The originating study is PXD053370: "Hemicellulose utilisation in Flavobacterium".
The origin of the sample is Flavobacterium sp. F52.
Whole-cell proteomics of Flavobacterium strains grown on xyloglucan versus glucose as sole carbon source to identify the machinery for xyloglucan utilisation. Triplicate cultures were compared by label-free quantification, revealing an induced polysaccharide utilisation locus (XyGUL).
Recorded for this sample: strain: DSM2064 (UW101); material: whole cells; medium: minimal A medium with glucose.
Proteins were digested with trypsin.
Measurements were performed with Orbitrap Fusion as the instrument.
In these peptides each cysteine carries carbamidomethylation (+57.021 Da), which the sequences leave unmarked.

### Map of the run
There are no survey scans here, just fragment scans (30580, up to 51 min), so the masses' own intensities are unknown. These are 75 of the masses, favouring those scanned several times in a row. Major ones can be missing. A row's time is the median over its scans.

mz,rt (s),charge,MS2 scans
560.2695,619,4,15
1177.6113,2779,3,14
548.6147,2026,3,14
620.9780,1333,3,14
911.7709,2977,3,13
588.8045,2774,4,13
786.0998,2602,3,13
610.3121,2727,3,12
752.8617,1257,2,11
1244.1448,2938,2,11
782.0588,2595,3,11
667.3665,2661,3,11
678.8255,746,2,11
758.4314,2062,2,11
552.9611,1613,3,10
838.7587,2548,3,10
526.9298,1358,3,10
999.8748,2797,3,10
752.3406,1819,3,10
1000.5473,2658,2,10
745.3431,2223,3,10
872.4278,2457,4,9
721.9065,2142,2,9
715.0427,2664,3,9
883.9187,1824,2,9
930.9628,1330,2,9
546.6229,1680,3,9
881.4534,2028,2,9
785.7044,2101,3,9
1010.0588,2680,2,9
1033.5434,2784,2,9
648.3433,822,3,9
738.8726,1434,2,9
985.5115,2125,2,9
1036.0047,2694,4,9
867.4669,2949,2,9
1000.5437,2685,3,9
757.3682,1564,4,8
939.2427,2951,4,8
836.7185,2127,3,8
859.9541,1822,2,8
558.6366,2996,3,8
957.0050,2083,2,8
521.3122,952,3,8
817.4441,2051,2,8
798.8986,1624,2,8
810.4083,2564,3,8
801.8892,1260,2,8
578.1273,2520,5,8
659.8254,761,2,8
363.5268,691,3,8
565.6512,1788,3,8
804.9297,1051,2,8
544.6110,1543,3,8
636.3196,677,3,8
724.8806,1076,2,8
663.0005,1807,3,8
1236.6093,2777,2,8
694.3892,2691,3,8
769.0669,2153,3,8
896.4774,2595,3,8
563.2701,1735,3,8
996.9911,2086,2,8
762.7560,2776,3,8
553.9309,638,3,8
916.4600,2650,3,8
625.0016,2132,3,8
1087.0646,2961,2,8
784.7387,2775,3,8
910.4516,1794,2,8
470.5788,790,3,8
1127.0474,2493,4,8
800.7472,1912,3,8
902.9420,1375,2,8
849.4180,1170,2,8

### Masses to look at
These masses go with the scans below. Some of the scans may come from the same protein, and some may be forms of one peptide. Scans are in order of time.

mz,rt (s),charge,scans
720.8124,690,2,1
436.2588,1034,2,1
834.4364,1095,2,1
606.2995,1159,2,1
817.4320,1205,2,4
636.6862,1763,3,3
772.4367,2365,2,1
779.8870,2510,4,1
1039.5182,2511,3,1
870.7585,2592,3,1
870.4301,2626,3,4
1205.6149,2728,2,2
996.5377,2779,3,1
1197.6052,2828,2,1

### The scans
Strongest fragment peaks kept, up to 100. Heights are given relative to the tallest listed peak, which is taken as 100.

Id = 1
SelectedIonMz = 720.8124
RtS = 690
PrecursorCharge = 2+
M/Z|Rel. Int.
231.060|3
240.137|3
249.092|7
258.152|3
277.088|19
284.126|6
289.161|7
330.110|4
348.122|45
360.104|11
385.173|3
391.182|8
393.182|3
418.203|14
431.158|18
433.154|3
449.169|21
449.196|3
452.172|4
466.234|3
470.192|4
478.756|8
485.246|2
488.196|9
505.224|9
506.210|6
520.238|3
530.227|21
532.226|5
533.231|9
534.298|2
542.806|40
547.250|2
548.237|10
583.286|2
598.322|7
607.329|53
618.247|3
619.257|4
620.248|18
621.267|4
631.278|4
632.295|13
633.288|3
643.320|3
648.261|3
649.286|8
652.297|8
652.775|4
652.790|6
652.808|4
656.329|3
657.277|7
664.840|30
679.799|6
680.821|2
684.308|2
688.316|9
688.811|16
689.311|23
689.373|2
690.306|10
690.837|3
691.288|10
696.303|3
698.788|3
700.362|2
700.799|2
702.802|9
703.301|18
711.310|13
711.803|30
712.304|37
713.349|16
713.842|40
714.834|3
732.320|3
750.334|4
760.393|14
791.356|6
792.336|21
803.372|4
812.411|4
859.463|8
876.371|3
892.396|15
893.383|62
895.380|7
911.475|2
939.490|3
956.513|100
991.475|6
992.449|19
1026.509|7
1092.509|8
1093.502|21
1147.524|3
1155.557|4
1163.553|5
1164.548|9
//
Peak annotations: 391.182 y3 +DEK, 505.224 y4 +N, 620.248 y5 +N[Deamidated], 691.288 y6 +A, 792.336 y7 +T, 893.383 y8 +T, 992.449 y9 +V, 1093.502 y10 +T, 547.250 y10^2, 1164.548 y11 +A, 277.088 b2 +M[Oxidation]E, 348.122 b3 +A, 449.169 b4 +T, 548.237 b5 +V, 649.286 b6 +T, 750.334 b7 +T, 488.196 y4-NH3, 284.126 b3-CH4SO, 330.110 b3-H2O, 385.173 b4-CH4SO, 431.158 b4-H2O, 530.227 b5-H2O, 631.278 b6-H2O, 732.320 b7-H2O, 249.092 a2, 688.811 parent-CH4SO^2, 711.803 parent-H2O^2, 712.304 parent-NH3^2, 689.311 parent-CH4SO^2+i
ID: M[Oxidation]EATVTTAN[Deamidated]NDEK 0.70; alternatively M[Oxidation]EATVTTANN[Deamidated]DEK 0.25

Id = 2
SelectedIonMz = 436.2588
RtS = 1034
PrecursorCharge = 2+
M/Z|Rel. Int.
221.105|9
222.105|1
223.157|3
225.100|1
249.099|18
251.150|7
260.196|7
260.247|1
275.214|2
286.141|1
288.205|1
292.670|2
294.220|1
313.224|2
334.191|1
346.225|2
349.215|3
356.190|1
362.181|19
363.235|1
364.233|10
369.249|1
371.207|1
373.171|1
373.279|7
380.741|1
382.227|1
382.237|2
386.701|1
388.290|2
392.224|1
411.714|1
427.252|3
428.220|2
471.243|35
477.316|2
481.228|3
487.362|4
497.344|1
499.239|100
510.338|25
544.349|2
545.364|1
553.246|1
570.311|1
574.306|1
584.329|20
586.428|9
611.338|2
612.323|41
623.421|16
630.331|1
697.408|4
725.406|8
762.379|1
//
Peak annotations: 260.196 y2 +IK, 373.279 y3 +I, 510.338 y4 +H, 623.421 y5 +L, 380.741 y6^2 +H, 249.099 b2 +[Gln->pyro-Glu]-QH, 362.181 b3 +L, 499.239 b4 +H, 612.323 b5 +I, 725.406 b6 +I, 481.228 b4-H2O, 221.105 a2, 471.243 a4, 584.329 a5, 697.408 a6, 427.252 parent-H2O^2, 251.150 internal HL, 364.233 internal LHI, 477.316 internal LHII
ID: [Gln->pyro-Glu]-QHLHIIK 0.99

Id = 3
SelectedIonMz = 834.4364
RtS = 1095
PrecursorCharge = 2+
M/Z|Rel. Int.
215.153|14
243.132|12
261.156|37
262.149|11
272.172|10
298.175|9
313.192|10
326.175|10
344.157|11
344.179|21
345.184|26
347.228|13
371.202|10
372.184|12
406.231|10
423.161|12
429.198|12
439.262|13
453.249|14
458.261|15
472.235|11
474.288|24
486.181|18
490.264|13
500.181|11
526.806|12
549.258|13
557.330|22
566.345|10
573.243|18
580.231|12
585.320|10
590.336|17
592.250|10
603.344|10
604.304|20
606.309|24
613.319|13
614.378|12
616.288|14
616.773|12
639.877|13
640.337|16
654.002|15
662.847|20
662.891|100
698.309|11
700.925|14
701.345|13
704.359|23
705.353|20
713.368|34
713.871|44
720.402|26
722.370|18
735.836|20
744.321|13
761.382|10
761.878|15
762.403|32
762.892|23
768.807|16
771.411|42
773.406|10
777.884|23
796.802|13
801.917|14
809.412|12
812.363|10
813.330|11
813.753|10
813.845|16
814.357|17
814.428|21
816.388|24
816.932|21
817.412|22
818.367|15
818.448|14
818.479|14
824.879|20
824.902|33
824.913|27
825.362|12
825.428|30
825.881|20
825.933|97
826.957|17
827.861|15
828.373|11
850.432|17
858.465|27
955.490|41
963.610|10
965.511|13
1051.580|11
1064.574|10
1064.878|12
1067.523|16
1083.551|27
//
Peak annotations: 261.156 y2 +NK, 490.264 y4 +TQ, 604.304 y5 +N, 705.353 y6 +T, 818.448 y7 +L, 955.490 y8 +H, 1083.551 y9 +Q, 606.309 y10^2 +Q, 662.847 y11^2 +L, 713.368 y12^2 +T, 777.884 y13^2 +E, 243.132 b2 +IE, 344.179 b3 +T, 585.320 b5 +LQ, 850.432 b7 +QH, 1064.574 b9 +LT, 640.337 b11^2 +NT, 704.359 b12^2 +Q, 761.382 b13^2 +N, 371.202 y3-H2O, 372.184 y3-NH3, 326.175 b3-H2O, 439.262 b4-H2O, 557.330 a5, 825.428 parent-H2O^2, 825.933 parent-NH3^2, 344.157 internal NTQ, 472.235 internal ETLQ, 713.871 y12^2+i, 761.878 b13^2+i
ID: IETLQQHLTNTQNK 0.99

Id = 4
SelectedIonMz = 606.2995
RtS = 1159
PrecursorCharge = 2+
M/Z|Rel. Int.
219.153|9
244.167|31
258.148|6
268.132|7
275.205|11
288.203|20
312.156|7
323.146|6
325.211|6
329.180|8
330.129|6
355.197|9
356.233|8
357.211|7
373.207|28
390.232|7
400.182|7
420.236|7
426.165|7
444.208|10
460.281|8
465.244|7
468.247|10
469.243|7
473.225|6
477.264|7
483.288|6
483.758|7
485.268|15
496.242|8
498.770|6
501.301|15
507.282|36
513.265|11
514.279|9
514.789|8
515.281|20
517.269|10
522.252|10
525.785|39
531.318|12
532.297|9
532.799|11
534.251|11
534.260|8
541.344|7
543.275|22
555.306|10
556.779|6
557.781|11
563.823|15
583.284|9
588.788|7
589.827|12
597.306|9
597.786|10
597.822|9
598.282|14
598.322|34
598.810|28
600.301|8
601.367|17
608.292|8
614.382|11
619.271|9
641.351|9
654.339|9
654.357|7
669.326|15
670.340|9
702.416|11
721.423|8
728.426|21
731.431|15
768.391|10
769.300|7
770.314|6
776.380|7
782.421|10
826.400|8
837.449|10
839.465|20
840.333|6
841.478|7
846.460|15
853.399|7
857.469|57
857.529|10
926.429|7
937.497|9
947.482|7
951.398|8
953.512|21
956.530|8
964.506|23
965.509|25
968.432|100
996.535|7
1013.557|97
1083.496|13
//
Peak annotations: 244.167 y2 +PK, 522.252 y4 +YD, 669.326 y5 +F, 768.391 y6 +V, 1083.496 y9 +AED, 329.180 b3 +KAE, 444.208 b4 +D, 543.275 b5 +V, 853.399 b7 +FY, 968.432 b8 +D, 312.156 b3-NH3, 951.398 b8-NH3, 515.281 a5, 597.786 parent-NH3^2, 598.282 parent-NH3^2+i
ID: KAEDVFYDPK 0.99

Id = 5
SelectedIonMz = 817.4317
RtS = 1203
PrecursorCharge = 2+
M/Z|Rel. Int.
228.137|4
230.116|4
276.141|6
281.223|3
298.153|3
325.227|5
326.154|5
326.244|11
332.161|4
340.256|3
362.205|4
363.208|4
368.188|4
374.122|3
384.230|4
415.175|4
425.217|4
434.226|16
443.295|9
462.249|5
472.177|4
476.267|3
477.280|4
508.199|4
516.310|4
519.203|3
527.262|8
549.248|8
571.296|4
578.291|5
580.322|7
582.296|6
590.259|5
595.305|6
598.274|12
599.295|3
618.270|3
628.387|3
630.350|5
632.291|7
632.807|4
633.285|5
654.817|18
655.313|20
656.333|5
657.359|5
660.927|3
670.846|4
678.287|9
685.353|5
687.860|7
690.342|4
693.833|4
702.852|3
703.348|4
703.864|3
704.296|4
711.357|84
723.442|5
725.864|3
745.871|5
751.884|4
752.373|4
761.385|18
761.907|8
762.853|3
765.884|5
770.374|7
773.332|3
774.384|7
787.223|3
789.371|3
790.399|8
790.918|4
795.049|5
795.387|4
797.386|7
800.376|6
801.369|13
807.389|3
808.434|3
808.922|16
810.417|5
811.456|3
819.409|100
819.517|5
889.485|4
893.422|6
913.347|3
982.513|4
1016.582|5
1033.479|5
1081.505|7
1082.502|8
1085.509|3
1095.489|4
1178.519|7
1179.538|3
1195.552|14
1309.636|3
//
Peak annotations: 434.226 y4, 549.248 y5 +D, 678.287 y6 +E, 893.422 y8 +SK, 1081.505 y10 +ST, 1195.552 y11 +N, 598.274 y11^2, 654.817 y12^2 +L, 711.357 y13^2 +L, 326.244 b3 +LVL, 789.371 y7-NH3, 1178.519 y11-NH3, 702.852 y13-NH3^2, 751.884 y14-H2O^2, 752.373 y14-NH3^2, 723.442 b7-H2O, 811.456 b8-NH3, 670.846 b13-H2O^2, 808.434 parent-H2O^2, 808.922 parent-NH3^2, 655.313 y12^2+i, 703.348 y13-NH3^2+i, 1082.502 y10+i
ID: LVLLNSTSKEDSAEK 0.99

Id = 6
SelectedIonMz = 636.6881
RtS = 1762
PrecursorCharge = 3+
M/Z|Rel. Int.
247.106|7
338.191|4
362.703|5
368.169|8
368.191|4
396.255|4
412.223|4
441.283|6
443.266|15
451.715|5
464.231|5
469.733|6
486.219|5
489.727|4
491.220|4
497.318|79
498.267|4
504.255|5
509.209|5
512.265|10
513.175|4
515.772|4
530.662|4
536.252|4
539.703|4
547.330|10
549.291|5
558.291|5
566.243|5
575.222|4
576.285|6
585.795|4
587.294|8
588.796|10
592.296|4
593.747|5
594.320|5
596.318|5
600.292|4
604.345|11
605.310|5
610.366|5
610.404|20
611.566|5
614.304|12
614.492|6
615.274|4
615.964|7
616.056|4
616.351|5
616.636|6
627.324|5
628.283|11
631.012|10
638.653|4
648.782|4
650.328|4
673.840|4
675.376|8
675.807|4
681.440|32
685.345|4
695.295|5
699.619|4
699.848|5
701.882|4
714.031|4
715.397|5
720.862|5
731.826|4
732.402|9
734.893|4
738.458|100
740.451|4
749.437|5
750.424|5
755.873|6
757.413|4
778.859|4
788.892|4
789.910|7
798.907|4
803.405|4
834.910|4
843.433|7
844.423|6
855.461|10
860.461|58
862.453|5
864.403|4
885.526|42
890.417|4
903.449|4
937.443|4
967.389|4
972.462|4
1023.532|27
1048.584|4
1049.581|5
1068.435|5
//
Peak annotations: 497.318 y4, 610.404 y5 +I, 681.440 y6 +A, 738.458 y7 +G, 885.526 y8 +F, 443.266 y8^2, 1048.584 y9 +Y, 441.283 b4, 604.345 b5 +Y, 675.376 b6 +A, 338.191 b6^2, 732.402 b7 +G, 860.461 b8 +Q, 1023.532 b9 +Y, 512.265 b9^2, 585.795 b10^2 +F, 614.304 b11^2 +G, 789.910 y14-NH3^2, 843.433 b8-NH3, 605.310 b11-H2O^2, 631.012 parent-NH3^3, 1049.581 y9+i
ID: KALQYAGQYFGAIPRPK 0.99

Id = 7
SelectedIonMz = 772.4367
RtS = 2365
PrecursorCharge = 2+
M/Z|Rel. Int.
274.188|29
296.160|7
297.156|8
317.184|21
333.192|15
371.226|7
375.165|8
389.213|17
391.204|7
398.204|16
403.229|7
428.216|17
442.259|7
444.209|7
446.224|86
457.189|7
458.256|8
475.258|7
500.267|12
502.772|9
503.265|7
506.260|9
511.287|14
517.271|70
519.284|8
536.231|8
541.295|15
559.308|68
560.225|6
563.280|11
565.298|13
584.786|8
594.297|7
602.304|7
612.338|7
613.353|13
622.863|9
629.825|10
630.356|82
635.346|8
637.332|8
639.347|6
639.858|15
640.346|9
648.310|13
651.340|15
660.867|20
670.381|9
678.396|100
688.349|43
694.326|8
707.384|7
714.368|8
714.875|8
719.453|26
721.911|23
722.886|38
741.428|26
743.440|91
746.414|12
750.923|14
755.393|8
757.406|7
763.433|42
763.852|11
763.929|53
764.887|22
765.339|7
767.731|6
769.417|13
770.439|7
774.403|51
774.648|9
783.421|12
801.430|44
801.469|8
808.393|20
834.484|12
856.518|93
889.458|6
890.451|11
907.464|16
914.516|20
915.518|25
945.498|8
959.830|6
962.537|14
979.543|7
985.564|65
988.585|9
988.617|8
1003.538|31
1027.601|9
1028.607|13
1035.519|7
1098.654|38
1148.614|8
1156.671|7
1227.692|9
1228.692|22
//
Peak annotations: 274.188 y2 +VR, 389.213 y3 +D, 517.271 y4 +Q, 630.356 y5 +L, 743.440 y6 +L, 856.518 y7 +L, 985.564 y8 +E, 1098.654 y9 +L, 1227.692 y10 +E, 678.396 y11^2 +K, 721.911 y12^2 +S, 317.184 b3 +TSK, 446.224 b4 +E, 559.308 b5 +L, 688.349 b6 +E, 801.430 b7 +L, 914.516 b8 +L, 1027.601 b9 +L, 428.216 b4-H2O, 541.295 b5-H2O, 783.421 b7-H2O, 763.433 parent-H2O^2, 763.929 parent-NH3^2, 371.226 internal KEL, 500.267 internal KELE
ID: TSKELELLLQDVR 0.99
Likely interfering peptide: TPAQLQVNDFVWK, 2+, precursor 773.41. Ions: 333.192 y2, 398.204 b4, 511.287 b5, 639.347 b6, 808.393 y6, 907.464 y7, 1035.519 y8, 1148.614 y9

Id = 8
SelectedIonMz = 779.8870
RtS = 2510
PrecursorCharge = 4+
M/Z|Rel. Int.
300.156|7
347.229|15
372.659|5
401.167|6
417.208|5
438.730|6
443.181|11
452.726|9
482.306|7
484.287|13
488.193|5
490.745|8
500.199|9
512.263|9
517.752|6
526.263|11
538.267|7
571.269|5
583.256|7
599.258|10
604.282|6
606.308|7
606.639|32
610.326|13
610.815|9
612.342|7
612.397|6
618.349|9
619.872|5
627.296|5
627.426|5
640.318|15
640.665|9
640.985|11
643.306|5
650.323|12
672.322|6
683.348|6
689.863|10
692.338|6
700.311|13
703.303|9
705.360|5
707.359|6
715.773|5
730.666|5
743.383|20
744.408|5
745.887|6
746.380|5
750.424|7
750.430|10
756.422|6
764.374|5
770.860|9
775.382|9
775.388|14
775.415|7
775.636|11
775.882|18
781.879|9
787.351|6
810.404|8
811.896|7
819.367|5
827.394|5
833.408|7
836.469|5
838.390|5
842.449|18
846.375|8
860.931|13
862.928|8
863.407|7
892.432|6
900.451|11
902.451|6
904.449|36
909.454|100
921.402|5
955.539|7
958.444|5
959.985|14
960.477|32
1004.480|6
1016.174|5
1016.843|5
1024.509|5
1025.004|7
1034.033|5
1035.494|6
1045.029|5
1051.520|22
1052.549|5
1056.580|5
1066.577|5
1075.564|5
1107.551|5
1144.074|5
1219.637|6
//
Peak annotations: 347.229 y3 +TVK, 484.287 y4 +H, 612.342 y5 +Q, 743.383 y6 +M, 842.449 y7 +V, 955.539 y8 +I, 1056.580 y9 +T, 1219.637 y10 +Y, 610.326 y10^2, 745.887 y13^2 +DGV, 810.404 y14^2 +E, 860.931 y15^2 +T, 909.454 y16^2 +P, 606.639 y16^3, 959.985 y17^2 +T, 640.318 y17^3, 300.156 b3 +ALD, 705.360 b6 +NKY, 833.408 b7 +Q, 417.208 b7^2, 904.449 b8 +A, 452.726 b8^2, 1051.520 b9 +F, 526.263 b9^2, 650.323 b11^2 +FT, 900.451 y16-H2O^2, 1024.509 y18-H2O^2, 1025.004 y18-NH3^2, 517.752 b9-NH3^2, 775.388 parent-H2O^4, 775.636 parent-NH3^4, 401.167 internal EDGV, 500.199 internal PTEDG, 775.882 parent-NH3^4+i
ID: ALDNKYQAFFTPTEDGVYTIVMQHTVK 0.99

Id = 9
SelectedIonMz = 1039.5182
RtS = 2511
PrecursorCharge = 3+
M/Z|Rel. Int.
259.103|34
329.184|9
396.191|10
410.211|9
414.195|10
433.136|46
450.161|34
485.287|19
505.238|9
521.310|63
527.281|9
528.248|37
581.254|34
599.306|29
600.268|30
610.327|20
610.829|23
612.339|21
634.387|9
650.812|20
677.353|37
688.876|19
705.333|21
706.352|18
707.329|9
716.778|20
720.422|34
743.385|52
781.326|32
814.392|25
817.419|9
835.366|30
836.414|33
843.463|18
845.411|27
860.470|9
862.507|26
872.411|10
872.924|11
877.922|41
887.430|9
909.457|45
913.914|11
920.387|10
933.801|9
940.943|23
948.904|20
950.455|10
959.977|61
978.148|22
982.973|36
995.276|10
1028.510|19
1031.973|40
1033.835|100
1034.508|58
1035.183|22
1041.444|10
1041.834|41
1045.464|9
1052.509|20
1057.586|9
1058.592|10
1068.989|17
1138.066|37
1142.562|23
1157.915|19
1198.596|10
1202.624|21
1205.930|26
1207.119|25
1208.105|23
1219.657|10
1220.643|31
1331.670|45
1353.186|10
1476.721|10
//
The same neutral mass as scan 8, at another charge and at about the same time. The peaks in common include scan 8's y5, y6, y10, y10^2, y16^2 and y17^2.
Peak annotations: 612.339 y5, 743.385 y6 +M, 1219.657 y10, 610.327 y10^2, 909.457 y16^2, 959.977 y17^2 +T, 1142.562 y20^2 +AFF, 978.148 y25^3, 414.195 b4, 1198.596 b10, 1138.066 b20^2, 1202.624 y10-NH3, 396.191 b4-H2O, 887.430 b8-NH3, 1034.508 b9-NH3, 940.943 b17-NH3^2, 1476.721 b26-H2O^2, 1033.835 parent-NH3^3, 610.829 y10^2+i
ID: ALDNKYQAFFTPTEDGVYTIVMQHTVK 0.90

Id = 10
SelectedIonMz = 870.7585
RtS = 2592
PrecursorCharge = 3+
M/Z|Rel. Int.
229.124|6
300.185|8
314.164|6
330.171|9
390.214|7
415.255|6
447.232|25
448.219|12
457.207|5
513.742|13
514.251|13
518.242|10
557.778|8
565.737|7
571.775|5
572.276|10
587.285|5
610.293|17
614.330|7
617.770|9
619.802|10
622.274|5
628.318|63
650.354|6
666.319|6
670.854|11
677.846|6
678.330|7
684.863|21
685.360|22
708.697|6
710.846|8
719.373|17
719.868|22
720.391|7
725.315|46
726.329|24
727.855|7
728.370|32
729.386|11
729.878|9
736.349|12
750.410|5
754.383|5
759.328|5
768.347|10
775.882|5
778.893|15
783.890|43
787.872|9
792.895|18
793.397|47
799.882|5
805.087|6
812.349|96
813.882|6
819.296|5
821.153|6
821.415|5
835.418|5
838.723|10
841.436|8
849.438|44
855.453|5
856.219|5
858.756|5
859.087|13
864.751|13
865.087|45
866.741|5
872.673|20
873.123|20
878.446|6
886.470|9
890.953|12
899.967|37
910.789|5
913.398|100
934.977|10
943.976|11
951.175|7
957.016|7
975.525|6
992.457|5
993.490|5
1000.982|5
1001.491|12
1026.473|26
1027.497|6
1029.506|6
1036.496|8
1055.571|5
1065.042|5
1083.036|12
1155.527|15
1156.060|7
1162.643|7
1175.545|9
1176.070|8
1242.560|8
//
Peak annotations: 390.214 y3 +QSR, 447.232 y4 +G, 610.293 y5 +Y, 725.315 y6 +D, 812.349 y7 +S, 913.398 y8 +T, 457.207 y8^2, 1026.473 y9 +I, 513.742 y9^2, 1155.527 y10 +E, 1242.560 y11 +S, 678.330 y12^2 +L, 1156.060 y20^2, 571.775 b9^2, 628.318 b10^2 +I, 684.863 b11^2 +L, 728.370 b12^2 +S, 792.895 b13^2 +E, 849.438 b14^2 +I, 899.967 b15^2 +T, 1000.982 b17^2 +SD, 619.802 b10-NH3^2, 719.373 b12-H2O^2, 719.868 b12-NH3^2, 783.890 b13-H2O^2, 890.953 b15-H2O^2, 934.977 b16-NH3^2, 864.751 parent-H2O^3, 865.087 parent-NH3^3, 685.360 b11^2+i, 1001.491 b17^2+i
ID: WILDRN[Deamidated]DVEILSEITSDYGQSR 0.85

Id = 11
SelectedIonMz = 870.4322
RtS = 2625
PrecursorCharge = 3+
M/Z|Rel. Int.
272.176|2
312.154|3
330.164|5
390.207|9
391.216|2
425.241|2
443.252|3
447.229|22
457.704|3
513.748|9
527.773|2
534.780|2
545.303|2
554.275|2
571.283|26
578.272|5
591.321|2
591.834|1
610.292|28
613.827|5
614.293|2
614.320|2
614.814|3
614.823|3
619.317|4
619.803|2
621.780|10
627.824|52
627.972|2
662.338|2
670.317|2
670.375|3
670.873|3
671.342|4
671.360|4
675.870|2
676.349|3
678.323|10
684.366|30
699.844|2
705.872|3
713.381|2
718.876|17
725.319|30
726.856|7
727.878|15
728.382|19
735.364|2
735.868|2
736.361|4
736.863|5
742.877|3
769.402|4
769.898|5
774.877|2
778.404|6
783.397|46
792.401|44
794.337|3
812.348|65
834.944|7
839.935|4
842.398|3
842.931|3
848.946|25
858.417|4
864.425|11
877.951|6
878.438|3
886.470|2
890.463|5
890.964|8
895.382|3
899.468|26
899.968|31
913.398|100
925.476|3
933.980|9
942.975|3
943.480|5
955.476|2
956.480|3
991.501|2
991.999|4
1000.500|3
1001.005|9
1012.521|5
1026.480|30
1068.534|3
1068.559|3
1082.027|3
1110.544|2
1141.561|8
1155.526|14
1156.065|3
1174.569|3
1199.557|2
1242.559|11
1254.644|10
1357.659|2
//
Compared with scan 10, the neutral mass is about 0.98 Da lighter. Recurring here: that scan's y6, y7, y8, y9, y9^2, y10, y11 and y12^2. Shifted by that mass, divided by the ion's charge: scan 10's b9^2 to 571.283, b10^2 to 627.824, b11^2 to 684.366, b12^2 to 727.878, b13^2 to 792.401.
Peak annotations: 390.207 y3 +QSR, 447.229 y4 +G, 610.292 y5 +Y, 725.319 y6 +D, 812.348 y7 +S, 913.398 y8 +T, 1026.480 y9 +I, 513.748 y9^2, 1155.526 y10 +E, 578.272 y10^2, 1242.559 y11 +S, 621.780 y11^2, 678.323 y12^2 +L, 1012.521 b8, 1141.561 b9 +E, 571.283 b9^2, 1254.644 b10 +I, 627.824 b10^2, 684.366 b11^2 +L, 727.878 b12^2 +S, 792.401 b13^2 +E, 848.946 b14^2 +I, 899.468 b15^2 +T, 942.975 b16^2 +S, 1000.500 b17^2 +D, 1082.027 b18^2 +Y, 1110.544 b19^2 +G, 1174.569 b20^2 +Q, 794.337 y7-H2O, 895.382 y8-H2O, 619.317 b10-NH3^2, 718.876 b12-H2O^2, 783.397 b13-H2O^2, 839.935 b14-H2O^2, 890.463 b15-H2O^2, 890.964 b15-NH3^2, 933.980 b16-H2O^2, 991.501 b17-H2O^2, 272.176 a2, 864.425 parent-H2O^3, 312.154 internal LSE-H2O, 330.164 internal LSE, 728.382 b12^2+i, 899.968 b15^2+i, 943.480 b16^2+i, 991.999 b17-H2O^2+i
ID: WILDRNDVEILSEITSDYGQSR 0.99

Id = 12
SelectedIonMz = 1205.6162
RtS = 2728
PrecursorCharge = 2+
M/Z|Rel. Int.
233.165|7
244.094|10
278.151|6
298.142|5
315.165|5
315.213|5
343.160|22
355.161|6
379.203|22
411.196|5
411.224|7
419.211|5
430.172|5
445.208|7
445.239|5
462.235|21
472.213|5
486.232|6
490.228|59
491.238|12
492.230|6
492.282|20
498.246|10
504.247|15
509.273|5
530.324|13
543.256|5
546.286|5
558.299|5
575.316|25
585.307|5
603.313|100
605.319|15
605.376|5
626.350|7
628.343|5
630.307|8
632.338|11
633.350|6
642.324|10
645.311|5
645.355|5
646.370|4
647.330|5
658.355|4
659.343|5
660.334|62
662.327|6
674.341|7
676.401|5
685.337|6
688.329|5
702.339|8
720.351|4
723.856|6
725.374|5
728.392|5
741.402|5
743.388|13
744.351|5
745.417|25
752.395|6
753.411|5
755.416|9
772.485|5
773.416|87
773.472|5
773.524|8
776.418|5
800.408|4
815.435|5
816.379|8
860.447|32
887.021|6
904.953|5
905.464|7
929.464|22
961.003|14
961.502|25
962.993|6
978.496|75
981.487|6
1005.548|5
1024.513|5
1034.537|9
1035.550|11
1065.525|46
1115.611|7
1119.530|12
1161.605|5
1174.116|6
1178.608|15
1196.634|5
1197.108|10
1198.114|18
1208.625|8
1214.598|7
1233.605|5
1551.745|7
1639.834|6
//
Peak annotations: 278.151 y2 +MK, 379.203 y3 +T, 492.282 y4 +L, 752.395 y6 +M[Oxidation]L, 978.496 y8 +PE, 1065.525 y9 +S, 1178.608 y10 +L, 961.003 y18^2, 1034.537 y19^2 +F, 244.094 b3 +GAD, 343.160 b4 +V, 490.228 b5 +F, 603.313 b6 +I, 660.334 b7 +G, 773.416 b8 +L, 860.447 b9 +S, 1119.530 b12 +SGD, 723.856 y13-NH3^2, 472.213 b5-H2O, 585.307 b6-H2O, 642.324 b7-H2O, 755.416 b8-H2O, 929.464 b10-H2O, 1214.598 b13-H2O, 315.165 a4, 462.235 a5, 575.316 a6, 632.338 a7, 745.417 a8, 1197.108 parent-NH3^2, 961.502 y18^2+i
ID: GADVFIGLSSGDILSPEM[Oxidation]LLTMK 0.99

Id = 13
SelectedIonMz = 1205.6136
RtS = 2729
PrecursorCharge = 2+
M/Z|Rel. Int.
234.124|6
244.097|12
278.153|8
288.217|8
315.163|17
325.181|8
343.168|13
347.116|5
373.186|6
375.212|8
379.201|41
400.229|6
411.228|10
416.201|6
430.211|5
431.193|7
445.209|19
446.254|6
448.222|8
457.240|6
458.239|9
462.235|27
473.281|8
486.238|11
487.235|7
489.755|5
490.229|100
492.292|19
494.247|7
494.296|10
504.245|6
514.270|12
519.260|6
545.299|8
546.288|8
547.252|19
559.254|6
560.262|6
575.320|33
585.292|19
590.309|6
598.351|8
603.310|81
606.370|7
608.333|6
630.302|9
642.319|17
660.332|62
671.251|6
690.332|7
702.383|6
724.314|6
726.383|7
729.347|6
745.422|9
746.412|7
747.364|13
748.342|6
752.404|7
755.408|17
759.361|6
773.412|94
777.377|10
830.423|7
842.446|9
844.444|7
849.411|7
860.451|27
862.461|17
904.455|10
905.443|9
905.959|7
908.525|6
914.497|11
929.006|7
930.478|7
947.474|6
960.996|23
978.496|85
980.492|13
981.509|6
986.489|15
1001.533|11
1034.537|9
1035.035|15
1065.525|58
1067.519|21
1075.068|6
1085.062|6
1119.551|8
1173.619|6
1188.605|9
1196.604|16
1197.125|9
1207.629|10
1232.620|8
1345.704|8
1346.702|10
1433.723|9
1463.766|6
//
Same precursor as scan 12 and at about the same time. Recurring here: scan 12's y2, y3, y4, y6, y8, y9, y18^2 and y19^2.
Peak annotations: 278.153 y2 +MK, 379.201 y3 +T, 492.292 y4 +L, 752.404 y6 +M[Oxidation]L, 978.496 y8 +PE, 1065.525 y9 +S, 1463.766 y13, 904.455 y17^2, 960.996 y18^2 +I, 1034.537 y19^2 +F, 244.097 b3 +GAD, 343.168 b4 +V, 490.229 b5 +F, 603.310 b6 +I, 660.332 b7 +G, 773.412 b8 +L, 860.451 b9 +S, 947.474 b10 +S, 1119.551 b12 +GD, 1232.620 b13 +I, 1345.704 b14 +L, 914.497 y8-CH4SO, 1001.533 y9-CH4SO, 929.006 y18-CH4SO^2, 1075.068 y20-H2O^2, 585.292 b6-H2O, 642.319 b7-H2O, 755.408 b8-H2O, 842.446 b9-H2O, 986.489 b11-H2O, 315.163 a4, 462.235 a5, 575.320 a6, 745.422 a8, 1173.619 parent-CH4SO^2, 1196.604 parent-H2O^2, 1197.125 parent-NH3^2, 1035.035 y19^2+i, 1346.702 b14+i
ID: GADVFIGLSSGDILSPEM[Oxidation]LLTMK 0.99

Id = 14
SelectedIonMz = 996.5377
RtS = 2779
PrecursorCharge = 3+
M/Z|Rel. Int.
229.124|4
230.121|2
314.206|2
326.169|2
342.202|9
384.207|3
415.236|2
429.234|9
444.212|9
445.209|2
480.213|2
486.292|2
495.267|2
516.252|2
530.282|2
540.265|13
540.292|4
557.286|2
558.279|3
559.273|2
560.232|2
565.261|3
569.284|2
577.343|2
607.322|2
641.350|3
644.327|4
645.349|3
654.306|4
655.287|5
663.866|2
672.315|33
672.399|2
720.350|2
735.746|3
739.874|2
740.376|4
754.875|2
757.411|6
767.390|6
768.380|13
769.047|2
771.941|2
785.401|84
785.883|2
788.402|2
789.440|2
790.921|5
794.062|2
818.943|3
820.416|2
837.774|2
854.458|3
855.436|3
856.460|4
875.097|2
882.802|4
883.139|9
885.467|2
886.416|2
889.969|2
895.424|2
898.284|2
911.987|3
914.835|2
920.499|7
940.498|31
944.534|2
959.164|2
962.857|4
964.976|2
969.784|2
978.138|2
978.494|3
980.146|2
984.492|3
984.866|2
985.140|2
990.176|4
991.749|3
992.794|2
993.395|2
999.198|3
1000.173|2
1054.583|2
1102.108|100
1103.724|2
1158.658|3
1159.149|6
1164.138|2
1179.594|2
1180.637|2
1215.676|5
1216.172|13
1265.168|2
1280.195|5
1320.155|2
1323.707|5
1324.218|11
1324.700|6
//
Peak annotations: 790.921 y13^2, 855.436 y14^2 +E, 911.987 y15^2 +I, 940.498 y16^2 +G, 1102.108 y19^2 +PLI, 1158.658 y20^2 +I, 1215.676 y21^2 +N, 1280.195 y22^2 +E, 1323.707 y23^2 +S, 882.802 y23^3, 920.499 y24^3 +I, 342.202 b3 +DLI, 429.234 b4 +S, 558.279 b5 +E, 672.315 b6 +N, 785.401 b7 +I, 540.265 b5-H2O, 654.306 b6-H2O, 655.287 b6-NH3, 767.390 b7-H2O, 768.380 b7-NH3, 314.206 a3, 530.282 a5, 644.327 a6, 757.411 a7, 444.212 internal ISEN, 883.139 y23^3+i, 1216.172 y21^2+i, 1324.218 y23^2+i
ID: DLISENIPLIGIEPSAILTFRDEYLR 0.90

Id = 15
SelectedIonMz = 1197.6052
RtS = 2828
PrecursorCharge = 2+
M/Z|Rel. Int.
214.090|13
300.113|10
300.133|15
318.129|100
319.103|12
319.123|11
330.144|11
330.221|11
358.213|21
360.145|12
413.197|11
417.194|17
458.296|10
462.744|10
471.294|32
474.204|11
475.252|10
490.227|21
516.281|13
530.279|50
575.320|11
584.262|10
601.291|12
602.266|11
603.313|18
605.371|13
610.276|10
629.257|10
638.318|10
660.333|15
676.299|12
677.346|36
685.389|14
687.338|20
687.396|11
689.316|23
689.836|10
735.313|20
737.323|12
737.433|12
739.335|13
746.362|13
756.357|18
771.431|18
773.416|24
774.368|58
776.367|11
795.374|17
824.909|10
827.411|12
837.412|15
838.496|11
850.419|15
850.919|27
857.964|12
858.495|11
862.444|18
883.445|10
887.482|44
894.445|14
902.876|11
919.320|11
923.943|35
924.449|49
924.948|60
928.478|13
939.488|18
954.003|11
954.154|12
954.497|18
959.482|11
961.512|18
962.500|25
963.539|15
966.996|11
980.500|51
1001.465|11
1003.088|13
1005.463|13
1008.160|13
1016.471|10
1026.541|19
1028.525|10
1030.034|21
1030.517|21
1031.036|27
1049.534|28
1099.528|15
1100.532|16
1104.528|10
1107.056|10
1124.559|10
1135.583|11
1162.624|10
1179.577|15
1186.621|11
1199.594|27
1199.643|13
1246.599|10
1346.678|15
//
Compared with scan 13, this peptide measures about 16.02 Da lighter. The peaks in common include scan 13's b5, b6, b7 and b8. Shifted by that mass, divided by the ion's charge: scan 13's y8 to 962.500, y19^2 to 1026.541.
Peak annotations: 605.371 y5, 962.500 y8 +PEM, 1049.534 y9 +S, 1162.624 y10 +L, 1026.541 y19^2, 490.227 b5, 603.313 b6 +I, 660.333 b7 +G, 773.416 b8 +L, 475.252 y4-NH3, 575.320 a6
ID: GADVFIGLSSGDILSPEMLLTMK 0.90

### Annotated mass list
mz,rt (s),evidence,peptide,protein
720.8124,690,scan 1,M[Oxidation]EATVTTAN[Deamidated]NDEK (site uncertain),-
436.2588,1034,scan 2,[Gln->pyro-Glu]-QHLHIIK,-
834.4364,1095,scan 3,IETLQQHLTNTQNK,-
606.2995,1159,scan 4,KAEDVFYDPK,-
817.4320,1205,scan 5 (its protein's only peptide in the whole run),LVLLNSTSKEDSAEK,Alpha/beta hydrolase (A0A444W123) (rests on one peptide)
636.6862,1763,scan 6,KALQYAGQYFGAIPRPK,-
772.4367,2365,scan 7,TSKELELLLQDVR,-
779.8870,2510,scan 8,ALDNKYQAFFTPTEDGVYTIVMQHTVK,-
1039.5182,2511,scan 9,ALDNKYQAFFTPTEDGVYTIVMQHTVK,-
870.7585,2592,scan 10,WILDRN[Deamidated]DVEILSEITSDYGQSR,-
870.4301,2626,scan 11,WILDRNDVEILSEITSDYGQSR,-
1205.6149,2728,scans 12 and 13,GADVFIGLSSGDILSPEM[Oxidation]LLTMK,-
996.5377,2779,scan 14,DLISENIPLIGIEPSAILTFRDEYLR,-
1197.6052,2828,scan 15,GADVFIGLSSGDILSPEMLLTMK,-